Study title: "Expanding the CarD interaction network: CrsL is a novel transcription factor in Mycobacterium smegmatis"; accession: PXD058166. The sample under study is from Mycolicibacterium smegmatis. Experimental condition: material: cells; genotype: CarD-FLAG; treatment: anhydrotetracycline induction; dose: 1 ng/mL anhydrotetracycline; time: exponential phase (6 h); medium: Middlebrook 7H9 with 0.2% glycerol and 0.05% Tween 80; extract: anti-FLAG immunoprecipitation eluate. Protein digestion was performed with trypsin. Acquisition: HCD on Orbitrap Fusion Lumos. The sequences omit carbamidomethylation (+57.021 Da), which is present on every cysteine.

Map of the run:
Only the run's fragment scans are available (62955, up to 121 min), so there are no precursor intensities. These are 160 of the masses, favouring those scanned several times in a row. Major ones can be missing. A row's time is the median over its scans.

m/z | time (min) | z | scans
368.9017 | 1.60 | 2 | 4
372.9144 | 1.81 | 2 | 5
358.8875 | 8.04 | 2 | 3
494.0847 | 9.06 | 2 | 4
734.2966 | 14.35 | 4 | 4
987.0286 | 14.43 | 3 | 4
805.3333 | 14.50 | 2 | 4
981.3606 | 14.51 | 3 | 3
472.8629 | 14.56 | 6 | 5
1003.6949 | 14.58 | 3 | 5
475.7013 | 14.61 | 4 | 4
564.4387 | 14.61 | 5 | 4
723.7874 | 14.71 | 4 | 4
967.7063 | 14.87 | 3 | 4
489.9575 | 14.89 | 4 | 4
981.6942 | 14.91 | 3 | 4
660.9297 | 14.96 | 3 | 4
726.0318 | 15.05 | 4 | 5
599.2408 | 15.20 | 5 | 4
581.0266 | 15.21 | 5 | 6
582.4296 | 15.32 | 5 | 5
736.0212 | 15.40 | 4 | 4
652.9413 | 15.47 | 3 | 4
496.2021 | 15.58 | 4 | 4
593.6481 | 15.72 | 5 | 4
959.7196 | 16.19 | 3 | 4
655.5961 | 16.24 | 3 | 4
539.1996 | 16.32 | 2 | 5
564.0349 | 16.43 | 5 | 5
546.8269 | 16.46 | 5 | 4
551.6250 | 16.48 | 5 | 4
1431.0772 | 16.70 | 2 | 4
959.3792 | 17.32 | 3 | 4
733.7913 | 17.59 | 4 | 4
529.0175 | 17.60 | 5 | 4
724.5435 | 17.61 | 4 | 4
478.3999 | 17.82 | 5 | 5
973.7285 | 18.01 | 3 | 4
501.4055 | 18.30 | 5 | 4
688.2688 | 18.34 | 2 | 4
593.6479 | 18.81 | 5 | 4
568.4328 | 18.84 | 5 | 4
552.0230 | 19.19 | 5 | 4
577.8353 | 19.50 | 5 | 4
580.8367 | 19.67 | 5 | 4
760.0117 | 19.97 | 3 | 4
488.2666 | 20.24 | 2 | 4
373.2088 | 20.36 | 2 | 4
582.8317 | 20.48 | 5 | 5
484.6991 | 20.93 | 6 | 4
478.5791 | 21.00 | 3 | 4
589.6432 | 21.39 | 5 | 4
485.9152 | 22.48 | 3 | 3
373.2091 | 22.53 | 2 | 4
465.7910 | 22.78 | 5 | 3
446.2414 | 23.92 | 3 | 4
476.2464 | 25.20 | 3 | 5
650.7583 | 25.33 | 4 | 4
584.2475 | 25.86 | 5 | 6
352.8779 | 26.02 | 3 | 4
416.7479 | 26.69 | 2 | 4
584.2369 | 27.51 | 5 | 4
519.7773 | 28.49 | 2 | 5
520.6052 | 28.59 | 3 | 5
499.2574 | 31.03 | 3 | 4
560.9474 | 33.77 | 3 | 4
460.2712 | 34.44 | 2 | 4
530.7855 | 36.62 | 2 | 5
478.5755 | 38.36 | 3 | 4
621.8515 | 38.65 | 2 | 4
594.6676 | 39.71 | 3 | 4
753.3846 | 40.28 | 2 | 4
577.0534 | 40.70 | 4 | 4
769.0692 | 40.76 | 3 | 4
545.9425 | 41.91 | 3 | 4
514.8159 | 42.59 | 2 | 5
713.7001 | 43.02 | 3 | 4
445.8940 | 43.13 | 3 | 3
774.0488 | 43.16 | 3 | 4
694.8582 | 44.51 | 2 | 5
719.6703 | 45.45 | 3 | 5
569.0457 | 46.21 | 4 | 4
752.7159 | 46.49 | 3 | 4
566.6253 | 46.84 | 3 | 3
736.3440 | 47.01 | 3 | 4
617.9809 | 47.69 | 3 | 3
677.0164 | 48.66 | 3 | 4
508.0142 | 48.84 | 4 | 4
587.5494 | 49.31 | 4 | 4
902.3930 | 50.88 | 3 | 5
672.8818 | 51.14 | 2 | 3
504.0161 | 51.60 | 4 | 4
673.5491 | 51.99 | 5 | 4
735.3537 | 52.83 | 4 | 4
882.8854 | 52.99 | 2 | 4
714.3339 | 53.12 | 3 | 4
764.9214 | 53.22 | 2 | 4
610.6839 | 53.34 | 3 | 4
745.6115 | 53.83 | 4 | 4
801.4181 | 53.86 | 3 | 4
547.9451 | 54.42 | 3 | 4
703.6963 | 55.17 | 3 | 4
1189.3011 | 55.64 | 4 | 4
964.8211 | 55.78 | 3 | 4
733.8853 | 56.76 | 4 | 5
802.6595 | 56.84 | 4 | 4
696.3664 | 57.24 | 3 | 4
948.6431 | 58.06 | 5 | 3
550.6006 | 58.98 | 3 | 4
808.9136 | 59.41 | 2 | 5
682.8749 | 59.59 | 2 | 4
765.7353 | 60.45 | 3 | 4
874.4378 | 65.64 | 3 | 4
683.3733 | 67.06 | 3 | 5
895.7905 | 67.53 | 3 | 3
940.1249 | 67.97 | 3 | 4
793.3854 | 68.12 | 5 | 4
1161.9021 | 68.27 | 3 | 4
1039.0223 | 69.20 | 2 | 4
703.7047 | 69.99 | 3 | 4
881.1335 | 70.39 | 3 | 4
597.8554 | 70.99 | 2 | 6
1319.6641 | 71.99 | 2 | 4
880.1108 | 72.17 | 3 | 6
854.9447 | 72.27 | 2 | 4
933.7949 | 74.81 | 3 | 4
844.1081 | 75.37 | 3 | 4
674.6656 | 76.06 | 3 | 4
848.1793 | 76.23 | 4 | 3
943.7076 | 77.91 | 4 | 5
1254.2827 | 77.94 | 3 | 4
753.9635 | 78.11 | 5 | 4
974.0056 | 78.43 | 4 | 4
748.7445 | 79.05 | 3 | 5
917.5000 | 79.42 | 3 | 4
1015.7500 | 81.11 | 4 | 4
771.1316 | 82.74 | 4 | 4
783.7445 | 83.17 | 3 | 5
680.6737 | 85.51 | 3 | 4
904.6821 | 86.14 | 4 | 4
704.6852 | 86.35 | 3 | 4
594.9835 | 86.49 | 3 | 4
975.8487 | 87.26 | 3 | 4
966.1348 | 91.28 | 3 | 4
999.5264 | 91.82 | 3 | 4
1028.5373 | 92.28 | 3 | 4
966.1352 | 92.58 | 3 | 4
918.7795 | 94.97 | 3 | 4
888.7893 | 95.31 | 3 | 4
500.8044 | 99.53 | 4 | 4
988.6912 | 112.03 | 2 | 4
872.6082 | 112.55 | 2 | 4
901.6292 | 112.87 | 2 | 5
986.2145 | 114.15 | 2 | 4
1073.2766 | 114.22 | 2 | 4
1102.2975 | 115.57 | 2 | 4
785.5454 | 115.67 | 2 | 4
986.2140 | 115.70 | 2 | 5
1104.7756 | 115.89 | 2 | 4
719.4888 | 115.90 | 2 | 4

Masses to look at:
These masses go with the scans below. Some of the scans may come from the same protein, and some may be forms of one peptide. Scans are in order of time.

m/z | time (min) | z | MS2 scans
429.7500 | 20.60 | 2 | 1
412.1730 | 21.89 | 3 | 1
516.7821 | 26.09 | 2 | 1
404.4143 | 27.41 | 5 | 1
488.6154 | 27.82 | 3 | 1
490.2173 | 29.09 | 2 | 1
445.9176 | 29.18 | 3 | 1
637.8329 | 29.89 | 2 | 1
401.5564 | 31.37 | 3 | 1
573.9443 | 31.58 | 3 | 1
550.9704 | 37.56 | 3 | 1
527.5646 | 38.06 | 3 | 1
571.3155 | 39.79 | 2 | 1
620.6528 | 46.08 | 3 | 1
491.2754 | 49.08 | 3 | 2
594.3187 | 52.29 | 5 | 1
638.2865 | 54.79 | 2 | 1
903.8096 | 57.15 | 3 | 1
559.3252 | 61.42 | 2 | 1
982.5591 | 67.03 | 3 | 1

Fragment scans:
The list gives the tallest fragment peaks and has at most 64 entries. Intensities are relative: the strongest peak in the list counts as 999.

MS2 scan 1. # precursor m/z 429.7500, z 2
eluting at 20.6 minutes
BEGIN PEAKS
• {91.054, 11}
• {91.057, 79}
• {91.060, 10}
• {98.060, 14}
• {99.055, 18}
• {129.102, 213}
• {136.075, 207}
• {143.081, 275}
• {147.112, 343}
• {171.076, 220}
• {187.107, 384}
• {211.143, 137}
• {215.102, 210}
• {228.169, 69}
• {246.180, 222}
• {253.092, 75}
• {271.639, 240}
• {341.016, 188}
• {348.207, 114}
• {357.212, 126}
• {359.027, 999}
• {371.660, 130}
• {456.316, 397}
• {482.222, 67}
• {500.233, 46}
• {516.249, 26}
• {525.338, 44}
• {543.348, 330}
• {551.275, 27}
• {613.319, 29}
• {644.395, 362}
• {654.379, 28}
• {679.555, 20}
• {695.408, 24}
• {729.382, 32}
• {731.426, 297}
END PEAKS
Matches: {"AAELDLVK": "70%"}
From: Aspartate aminotransferase (MSMEI_3962, I7FG90), if the peptide is right
Fragment assignments: 147.112 = y1; 246.180 = y2; 143.081 = b2; 500.233 = b5; 613.319 = b6; 129.102 = y1-18; 228.169 = y2-18; 482.222 = b5-18

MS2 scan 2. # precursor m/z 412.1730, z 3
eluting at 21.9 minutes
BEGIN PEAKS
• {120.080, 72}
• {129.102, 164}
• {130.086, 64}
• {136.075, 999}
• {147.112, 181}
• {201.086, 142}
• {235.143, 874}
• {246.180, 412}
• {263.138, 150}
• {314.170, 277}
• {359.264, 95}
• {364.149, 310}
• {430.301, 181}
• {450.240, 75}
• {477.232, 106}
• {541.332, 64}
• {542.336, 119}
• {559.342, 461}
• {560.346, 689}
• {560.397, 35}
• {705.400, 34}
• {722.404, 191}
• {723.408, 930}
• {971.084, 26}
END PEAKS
Matches: no peptide assigned

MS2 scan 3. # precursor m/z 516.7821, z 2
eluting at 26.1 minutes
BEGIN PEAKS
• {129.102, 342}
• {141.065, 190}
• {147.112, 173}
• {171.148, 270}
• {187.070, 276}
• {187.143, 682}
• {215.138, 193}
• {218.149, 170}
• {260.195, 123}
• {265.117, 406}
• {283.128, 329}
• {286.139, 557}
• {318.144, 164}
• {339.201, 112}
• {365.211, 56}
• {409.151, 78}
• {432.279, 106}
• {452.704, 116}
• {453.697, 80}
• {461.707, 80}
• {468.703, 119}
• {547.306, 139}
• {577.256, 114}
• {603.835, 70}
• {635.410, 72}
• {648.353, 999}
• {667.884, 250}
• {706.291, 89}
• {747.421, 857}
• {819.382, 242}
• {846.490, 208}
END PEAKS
Matches: {"ADVVTDTIAK": "99%"}
From: FAD-containing monooxygenase EthA (ethA, A0R665)
Fragment assignments: 147.112 = y1; 218.149 = y2; 432.279 = y4; 547.306 = y5; 648.353 = y6; 747.421 = y7; 846.490 = y8; 187.070 = b2; 286.139 = b3; 129.102 = y1-18; 365.211 = y7-18^2; 187.143 = internal TI-28; 215.138 = internal TI

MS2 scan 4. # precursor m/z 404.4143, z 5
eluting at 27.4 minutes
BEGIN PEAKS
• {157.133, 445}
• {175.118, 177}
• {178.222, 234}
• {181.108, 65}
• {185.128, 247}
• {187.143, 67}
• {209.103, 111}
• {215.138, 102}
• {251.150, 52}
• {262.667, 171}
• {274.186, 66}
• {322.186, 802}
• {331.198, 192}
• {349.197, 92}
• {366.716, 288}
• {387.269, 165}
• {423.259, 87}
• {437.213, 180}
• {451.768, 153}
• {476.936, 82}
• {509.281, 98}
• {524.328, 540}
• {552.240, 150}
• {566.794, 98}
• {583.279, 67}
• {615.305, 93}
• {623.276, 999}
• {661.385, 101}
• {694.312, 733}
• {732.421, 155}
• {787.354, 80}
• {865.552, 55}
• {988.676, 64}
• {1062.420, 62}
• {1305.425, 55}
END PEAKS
Matches: {"LTLRDESADDGIAHHLVR": "99%"}
From: Probable M18 family aminopeptidase 2 (apeB, I7FLC6)
Fragment assignments: 175.118 = y1; 274.186 = y2; 387.269 = y3; 524.328 = y4; 262.667 = y4^2; 661.385 = y5; 331.198 = y5^2; 732.421 = y6; 366.716 = y6^2; 423.259 = y7^2; 451.768 = y8^2; 509.281 = y9^2; 566.794 = y10^2; 215.138 = b2; 187.143 = a2; 322.186 = internal IAH

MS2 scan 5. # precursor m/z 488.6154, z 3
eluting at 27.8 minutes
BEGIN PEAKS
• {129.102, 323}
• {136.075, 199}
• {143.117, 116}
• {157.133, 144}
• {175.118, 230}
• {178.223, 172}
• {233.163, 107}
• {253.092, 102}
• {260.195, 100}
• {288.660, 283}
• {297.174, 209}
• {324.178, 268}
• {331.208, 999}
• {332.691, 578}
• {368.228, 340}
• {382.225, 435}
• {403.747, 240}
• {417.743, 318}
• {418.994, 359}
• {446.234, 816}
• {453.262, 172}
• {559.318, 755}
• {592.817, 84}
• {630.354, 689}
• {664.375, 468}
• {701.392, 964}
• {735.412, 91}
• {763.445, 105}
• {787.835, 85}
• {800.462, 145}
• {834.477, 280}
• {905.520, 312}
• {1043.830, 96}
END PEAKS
Matches: {"KIVHDAVAAIDGVR": "99%"}
From: R3H domain-containing protein (MSMEG_6941, A0R7J6)
Fragment assignments: 175.118 = y1; 331.208 = y3; 446.234 = y4; 559.318 = y5; 630.354 = y6; 701.392 = y7; 800.462 = y8; 297.174 = b5^2; 664.375 = b6; 332.691 = b6^2; 763.445 = b7; 382.225 = b7^2; 834.477 = b8; 417.743 = b8^2; 905.520 = b9; 453.262 = b9^2; 288.660 = b5-17^2; 324.178 = b6-17^2; 253.092 = internal HD

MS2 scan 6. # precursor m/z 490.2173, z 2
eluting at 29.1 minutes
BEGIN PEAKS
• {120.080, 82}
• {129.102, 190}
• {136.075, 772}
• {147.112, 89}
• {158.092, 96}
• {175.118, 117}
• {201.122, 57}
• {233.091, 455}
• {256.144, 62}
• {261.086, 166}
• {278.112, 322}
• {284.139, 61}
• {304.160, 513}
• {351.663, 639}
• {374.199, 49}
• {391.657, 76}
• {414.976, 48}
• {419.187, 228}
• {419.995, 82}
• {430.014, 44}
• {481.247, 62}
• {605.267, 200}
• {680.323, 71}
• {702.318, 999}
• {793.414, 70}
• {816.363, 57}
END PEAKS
Matches: {"YNPWDER": "99%"}
From: FAD-containing monooxygenase EthA (ethA, A0R665)
Fragment assignments: 175.118 = y1; 304.160 = y2; 419.187 = y3; 605.267 = y4; 702.318 = y5; 351.663 = y5^2; 816.363 = y6; 278.112 = b2; 158.092 = y1-17; 261.086 = b2-17; 256.144 = internal PW-28; 284.139 = internal PW; 136.075 = Y immonium

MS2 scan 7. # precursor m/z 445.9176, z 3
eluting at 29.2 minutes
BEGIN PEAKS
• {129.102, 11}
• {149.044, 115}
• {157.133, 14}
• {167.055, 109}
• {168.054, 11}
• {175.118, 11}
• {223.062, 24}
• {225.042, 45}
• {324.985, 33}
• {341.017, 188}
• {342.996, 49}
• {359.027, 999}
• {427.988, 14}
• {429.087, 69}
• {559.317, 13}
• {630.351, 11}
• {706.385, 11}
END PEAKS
Against scan 5, the neutral mass is about 128.09 Da lighter. The peaks in common include that scan's y1, y5 and y6. Shifted by that mass: scan 5's b8 to 706.385 (b7 here).
Matches: {"IVHDAVAAIDGVR": "90%"}
From: R3H domain-containing protein (MSMEG_6941, A0R7J6)
Fragment assignments: 175.118 = y1; 559.317 = y5; 630.351 = y6; 706.385 = b7

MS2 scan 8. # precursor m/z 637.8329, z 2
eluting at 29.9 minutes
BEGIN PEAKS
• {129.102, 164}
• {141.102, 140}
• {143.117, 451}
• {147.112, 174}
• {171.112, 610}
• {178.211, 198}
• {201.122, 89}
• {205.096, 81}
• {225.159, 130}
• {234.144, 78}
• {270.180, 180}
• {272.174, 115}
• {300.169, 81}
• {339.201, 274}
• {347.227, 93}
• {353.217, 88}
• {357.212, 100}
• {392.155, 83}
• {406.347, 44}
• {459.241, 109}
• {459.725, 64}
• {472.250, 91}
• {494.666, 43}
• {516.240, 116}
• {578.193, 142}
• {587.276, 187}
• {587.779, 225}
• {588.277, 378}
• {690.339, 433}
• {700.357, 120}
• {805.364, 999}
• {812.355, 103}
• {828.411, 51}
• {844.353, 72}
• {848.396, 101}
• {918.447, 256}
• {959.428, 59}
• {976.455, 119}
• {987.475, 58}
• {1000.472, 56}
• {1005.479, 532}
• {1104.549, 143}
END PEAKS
Matches: {"AVVSIDGGNDLSK": "99%"}
From: R3H domain-containing protein (MSMEG_6941, A0R7J6)
Fragment assignments: 147.112 = y1; 234.144 = y2; 347.227 = y3; 690.339 = y7; 805.364 = y8; 918.447 = y9; 459.725 = y9^2; 1005.479 = y10; 1104.549 = y11; 171.112 = b2; 270.180 = b3; 357.212 = b4; 129.102 = y1-18; 987.475 = y10-18; 339.201 = b4-18; 143.117 = a2; 201.122 = internal SI

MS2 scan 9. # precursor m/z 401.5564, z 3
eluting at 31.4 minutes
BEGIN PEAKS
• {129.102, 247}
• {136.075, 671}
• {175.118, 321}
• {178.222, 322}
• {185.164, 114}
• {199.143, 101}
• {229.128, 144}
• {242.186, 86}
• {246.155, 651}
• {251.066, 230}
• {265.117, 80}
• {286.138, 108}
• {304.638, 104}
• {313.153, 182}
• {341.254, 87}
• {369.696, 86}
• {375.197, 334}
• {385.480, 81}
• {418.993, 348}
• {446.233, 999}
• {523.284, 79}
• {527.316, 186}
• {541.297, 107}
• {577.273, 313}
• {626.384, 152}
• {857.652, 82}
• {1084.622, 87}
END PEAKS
Matches: {"LKVADVMAEAR": "99%"}
From: IrpA (irpA, I7G9T2)
Fragment assignments: 175.118 = y1; 246.155 = y2; 375.197 = y3; 446.233 = y4; 577.273 = y5; 242.186 = b2; 341.254 = b3; 527.316 = b5; 626.384 = b6; 229.128 = y2-17; 286.138 = internal VAD

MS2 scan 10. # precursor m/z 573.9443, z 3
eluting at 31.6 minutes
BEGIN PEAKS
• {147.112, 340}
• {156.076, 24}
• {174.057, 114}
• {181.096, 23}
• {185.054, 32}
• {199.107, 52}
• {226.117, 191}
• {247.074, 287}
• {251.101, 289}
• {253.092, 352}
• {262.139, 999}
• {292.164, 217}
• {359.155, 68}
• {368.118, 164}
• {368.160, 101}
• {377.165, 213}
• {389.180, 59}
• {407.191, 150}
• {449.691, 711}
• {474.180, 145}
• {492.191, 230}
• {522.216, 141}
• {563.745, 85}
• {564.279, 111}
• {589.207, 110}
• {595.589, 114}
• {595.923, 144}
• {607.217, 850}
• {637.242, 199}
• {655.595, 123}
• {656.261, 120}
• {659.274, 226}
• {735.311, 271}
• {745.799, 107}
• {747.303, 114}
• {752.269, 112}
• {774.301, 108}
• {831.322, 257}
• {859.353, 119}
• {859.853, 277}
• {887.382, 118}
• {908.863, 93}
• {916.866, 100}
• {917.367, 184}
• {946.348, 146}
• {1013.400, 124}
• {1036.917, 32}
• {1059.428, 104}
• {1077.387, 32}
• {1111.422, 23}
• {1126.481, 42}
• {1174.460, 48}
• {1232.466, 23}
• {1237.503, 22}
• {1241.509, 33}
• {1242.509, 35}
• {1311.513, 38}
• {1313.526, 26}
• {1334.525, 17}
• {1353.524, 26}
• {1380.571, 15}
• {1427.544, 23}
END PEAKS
Matches: unknown

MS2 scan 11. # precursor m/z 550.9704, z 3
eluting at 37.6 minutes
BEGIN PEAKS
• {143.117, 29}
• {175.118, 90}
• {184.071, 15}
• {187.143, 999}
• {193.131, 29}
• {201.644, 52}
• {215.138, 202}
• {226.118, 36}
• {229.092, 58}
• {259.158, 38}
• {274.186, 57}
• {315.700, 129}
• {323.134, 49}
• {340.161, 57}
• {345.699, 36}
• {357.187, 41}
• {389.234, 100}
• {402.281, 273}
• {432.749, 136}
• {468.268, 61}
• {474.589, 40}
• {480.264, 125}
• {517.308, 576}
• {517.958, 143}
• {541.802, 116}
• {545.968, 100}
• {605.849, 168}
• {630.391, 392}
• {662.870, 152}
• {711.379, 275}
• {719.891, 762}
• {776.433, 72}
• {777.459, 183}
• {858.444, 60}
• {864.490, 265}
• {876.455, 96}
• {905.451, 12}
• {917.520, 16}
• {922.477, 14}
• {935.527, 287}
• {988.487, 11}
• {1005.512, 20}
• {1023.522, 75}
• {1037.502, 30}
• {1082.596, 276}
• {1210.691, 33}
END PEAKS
Matches: {"NLNSRFAAFIDKVR": "90%"}
Fragment assignments: 175.118 = y1; 274.186 = y2; 402.281 = y3; 201.644 = y3^2; 517.308 = y4; 259.158 = y4^2; 630.391 = y5; 315.700 = y5^2; 777.459 = y6; 389.234 = y6^2; 193.131 = y3-17^2

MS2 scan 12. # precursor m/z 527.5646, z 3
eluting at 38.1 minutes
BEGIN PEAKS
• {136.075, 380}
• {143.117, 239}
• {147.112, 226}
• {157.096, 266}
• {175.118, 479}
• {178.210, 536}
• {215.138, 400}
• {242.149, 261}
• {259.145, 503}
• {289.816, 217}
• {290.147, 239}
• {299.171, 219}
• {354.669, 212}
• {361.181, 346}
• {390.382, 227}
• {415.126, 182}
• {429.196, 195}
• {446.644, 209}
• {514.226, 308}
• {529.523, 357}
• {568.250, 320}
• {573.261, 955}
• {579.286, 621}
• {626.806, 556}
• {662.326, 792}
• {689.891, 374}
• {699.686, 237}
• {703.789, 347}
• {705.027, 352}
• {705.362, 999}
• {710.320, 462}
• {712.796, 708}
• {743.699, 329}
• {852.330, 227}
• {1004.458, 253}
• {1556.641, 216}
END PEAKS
Matches: {"GVDSSMFFHPDGER": "99%"}
From: Redox-responsive transcriptional regulator WhiB3 (whiB3, A0QST8)
Fragment assignments: 175.118 = y1; 361.181 = y3; 573.261 = y5; 710.320 = y6; 429.196 = y7^2; 1004.458 = y8; 568.250 = y9^2; 712.796 = y12^2; 157.096 = b2; 703.789 = b13^2

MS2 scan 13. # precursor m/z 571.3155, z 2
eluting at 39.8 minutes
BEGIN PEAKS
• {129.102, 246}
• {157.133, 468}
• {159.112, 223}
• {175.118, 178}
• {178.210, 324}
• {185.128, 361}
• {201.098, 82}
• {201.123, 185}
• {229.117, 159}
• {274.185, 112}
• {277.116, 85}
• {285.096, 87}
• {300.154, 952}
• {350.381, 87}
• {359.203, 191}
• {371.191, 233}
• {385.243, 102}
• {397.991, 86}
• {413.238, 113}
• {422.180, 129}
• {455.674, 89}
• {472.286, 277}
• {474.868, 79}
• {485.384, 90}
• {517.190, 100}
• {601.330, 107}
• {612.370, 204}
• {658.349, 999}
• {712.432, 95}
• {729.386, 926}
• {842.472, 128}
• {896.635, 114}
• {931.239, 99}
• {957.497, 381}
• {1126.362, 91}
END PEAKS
Matches: {"ALDLDPATVAR": "90%"}
From: AsnC-family transcriptional regulator (MSMEI_1154, I7G381)
Fragment assignments: 175.118 = y1; 729.386 = y7; 842.472 = y8; 957.497 = y9; 185.128 = b2; 300.154 = b3; 413.238 = b4; 157.133 = a2; 385.243 = a4; 201.123 = internal TV; 229.117 = internal LD

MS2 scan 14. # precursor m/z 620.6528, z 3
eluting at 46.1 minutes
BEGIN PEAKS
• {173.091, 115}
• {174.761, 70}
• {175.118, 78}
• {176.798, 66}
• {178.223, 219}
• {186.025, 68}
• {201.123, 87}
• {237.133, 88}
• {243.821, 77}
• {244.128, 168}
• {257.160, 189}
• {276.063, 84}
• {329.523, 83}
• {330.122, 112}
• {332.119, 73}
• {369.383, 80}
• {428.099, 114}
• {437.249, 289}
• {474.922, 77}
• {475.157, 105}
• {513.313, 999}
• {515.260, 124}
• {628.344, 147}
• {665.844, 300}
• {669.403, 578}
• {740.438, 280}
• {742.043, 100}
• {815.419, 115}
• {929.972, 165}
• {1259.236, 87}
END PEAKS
Matches: {"TAAAFALACDQAGVPLQR": "90%"}
From: Probable M18 family aminopeptidase 2 (apeB, I7FLC6)
Fragment assignments: 175.118 = y1; 513.313 = y4; 257.160 = y4^2; 669.403 = y6; 740.438 = y7; 173.091 = b2; 244.128 = b3; 515.260 = b6-18; 628.344 = b7-18; 276.063 = internal CD; 475.157 = internal ACDQ

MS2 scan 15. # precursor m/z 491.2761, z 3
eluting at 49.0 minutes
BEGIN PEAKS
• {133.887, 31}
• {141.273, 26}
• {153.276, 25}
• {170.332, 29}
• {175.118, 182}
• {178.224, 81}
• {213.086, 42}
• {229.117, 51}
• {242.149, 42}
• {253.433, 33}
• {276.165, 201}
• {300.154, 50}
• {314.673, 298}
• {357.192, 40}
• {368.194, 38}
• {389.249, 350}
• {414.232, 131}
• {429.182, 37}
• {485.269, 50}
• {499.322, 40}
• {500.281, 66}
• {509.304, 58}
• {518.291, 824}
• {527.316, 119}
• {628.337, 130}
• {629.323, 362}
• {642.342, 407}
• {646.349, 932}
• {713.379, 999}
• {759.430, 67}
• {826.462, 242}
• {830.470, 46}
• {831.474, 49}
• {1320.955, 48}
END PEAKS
Matches: {"KGEVLDALQELTR": "99%"}
From: R3H domain-containing protein (MSMEG_6941, A0R7J6)
Fragment assignments: 175.118 = y1; 276.165 = y2; 389.249 = y3; 518.291 = y4; 646.349 = y5; 759.430 = y6; 830.470 = y7; 414.232 = b4; 527.316 = b5; 642.342 = b6; 713.379 = b7; 357.192 = b7^2; 826.462 = b8; 500.281 = y4-18; 628.337 = y5-18; 629.323 = y5-17; 314.673 = y5-18^2; 509.304 = b5-18; 499.322 = a5; 485.269 = prec-18^3; 229.117 = internal EV; 242.149 = internal LQ; 300.154 = internal LDA

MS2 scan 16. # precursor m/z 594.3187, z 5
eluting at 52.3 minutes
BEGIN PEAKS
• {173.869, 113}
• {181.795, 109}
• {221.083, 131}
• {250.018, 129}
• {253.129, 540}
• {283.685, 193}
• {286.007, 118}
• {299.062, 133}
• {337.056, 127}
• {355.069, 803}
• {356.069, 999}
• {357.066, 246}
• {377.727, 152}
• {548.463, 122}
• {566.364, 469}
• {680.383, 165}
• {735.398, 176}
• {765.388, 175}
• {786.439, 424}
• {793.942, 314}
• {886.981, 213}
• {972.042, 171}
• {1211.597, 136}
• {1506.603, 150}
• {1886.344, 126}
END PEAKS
Matches: {"SHALAVGEPYGIWGGLSESERELLLKR": "60%"}
From: Redox-responsive transcriptional regulator WhiB3 (whiB3, A0QST8), if the peptide is right
Fragment assignments: 680.383 = y11^2; 793.942 = y14^2; 886.981 = y15^2; 972.042 = y17^2; 765.388 = b8; 1211.597 = b23-17^2

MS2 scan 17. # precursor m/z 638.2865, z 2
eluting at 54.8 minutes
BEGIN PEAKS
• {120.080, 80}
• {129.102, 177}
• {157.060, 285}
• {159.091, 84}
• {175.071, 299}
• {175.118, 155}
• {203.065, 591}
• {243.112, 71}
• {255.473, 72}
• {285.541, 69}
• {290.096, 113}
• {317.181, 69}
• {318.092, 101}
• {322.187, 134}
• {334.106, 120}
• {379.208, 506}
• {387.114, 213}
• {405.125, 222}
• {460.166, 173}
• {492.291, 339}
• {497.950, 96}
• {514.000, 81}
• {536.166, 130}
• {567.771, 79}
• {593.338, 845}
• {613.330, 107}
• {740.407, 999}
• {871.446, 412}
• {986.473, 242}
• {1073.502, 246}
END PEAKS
Matches: {"SDSDMFTLGFR": "99%"}
From: FAD-containing monooxygenase EthA (ethA, A0R665)
Fragment assignments: 175.118 = y1; 322.187 = y2; 379.208 = y3; 492.291 = y4; 593.338 = y5; 740.407 = y6; 871.446 = y7; 986.473 = y8; 1073.502 = y9; 203.065 = b2; 290.096 = b3; 405.125 = b4; 536.166 = b5; 387.114 = b4-18; 175.071 = a2; 318.092 = internal DSD; 334.106 = internal SDM; 120.080 = F immonium

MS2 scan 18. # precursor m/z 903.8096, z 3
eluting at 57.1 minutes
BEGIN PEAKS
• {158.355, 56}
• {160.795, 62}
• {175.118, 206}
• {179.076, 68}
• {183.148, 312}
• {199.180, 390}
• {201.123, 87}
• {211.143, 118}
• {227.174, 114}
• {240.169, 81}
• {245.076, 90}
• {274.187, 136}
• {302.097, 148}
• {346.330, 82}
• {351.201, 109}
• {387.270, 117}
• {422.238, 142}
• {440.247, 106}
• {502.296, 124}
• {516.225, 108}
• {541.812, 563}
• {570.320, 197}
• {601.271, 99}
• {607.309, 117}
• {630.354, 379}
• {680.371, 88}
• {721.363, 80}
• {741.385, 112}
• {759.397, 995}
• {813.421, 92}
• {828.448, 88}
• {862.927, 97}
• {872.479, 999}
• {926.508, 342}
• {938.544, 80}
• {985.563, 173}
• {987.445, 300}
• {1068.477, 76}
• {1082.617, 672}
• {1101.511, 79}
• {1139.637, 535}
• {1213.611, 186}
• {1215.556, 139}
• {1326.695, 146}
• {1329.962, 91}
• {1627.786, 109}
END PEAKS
Matches: no reliable match

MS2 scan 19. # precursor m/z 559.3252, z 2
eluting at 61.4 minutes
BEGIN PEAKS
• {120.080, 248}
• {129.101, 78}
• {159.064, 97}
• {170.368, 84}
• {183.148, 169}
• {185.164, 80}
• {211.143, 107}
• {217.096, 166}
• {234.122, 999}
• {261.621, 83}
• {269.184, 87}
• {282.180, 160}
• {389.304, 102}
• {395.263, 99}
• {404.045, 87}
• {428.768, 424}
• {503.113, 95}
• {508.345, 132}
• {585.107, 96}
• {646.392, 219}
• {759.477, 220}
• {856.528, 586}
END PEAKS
Matches: not identified

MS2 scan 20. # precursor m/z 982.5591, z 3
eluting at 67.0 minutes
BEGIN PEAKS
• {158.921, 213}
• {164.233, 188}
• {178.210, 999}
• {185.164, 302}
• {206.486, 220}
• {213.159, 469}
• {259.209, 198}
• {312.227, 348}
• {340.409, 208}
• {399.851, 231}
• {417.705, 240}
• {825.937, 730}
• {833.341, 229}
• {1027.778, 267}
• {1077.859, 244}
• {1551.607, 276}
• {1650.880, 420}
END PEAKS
Matches: {"IVVIGSGATAVTLIPSLVNGGAAHVTMLQR": "60%"}
From: FAD-containing monooxygenase EthA (ethA, A0R665), if the peptide is right
Fragment assignments: 1650.880 = y16; 825.937 = y16^2; 213.159 = b2; 312.227 = b3; 185.164 = a2

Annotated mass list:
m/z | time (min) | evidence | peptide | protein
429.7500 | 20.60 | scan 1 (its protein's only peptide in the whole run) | AAELDLVK (uncertain) | Aspartate aminotransferase (I7FG90), if the peptide is right (rests on one peptide)
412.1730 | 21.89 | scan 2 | unknown | -
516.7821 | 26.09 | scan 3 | ADVVTDTIAK | ethA
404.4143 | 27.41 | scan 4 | LTLRDESADDGIAHHLVR | apeB
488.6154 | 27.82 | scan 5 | KIVHDAVAAIDGVR | R3H domain-containing protein (A0R7J6)
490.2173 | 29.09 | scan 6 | YNPWDER | ethA
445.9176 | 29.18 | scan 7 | IVHDAVAAIDGVR | R3H domain-containing protein (A0R7J6)
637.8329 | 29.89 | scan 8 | AVVSIDGGNDLSK | R3H domain-containing protein (A0R7J6)
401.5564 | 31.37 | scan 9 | LKVADVMAEAR | irpA
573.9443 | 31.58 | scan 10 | unknown | -
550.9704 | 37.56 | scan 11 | NLNSRFAAFIDKVR | -
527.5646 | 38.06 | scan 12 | GVDSSMFFHPDGER | whiB3
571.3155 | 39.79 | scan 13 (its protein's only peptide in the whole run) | ALDLDPATVAR | AsnC-family transcriptional regulator (I7G381) (rests on one peptide)
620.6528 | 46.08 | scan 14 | TAAAFALACDQAGVPLQR | apeB
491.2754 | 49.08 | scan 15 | KGEVLDALQELTR | R3H domain-containing protein (A0R7J6)
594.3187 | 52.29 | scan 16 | SHALAVGEPYGIWGGLSESERELLLKR (uncertain) | whiB3, if the peptide is right
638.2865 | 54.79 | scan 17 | SDSDMFTLGFR | ethA
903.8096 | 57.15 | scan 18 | unknown | -
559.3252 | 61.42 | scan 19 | unknown | -
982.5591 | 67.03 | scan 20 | IVVIGSGATAVTLIPSLVNGGAAHVTMLQR (uncertain) | ethA, if the peptide is right

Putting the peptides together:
- Scans 3, 6 and 17: 3 peptides of FAD-containing monooxygenase EthA (ethA, A0R665). These scans cover residues 55-65, 286-292 and 310-319 of its 492 residues. Scan 20 may belong here too.
- Scans 4 and 14: 2 peptides of Probable M18 family aminopeptidase 2 (apeB, I7FLC6). These scans cover residues 122-139 and 343-360 of its 421 residues.
- Scans 5, 7, 8 and 15: 4 peptides of R3H domain-containing protein (MSMEG_6941, A0R7J6). These scans cover residues 67-79, 84-96 and 153-166 of its 183 residues.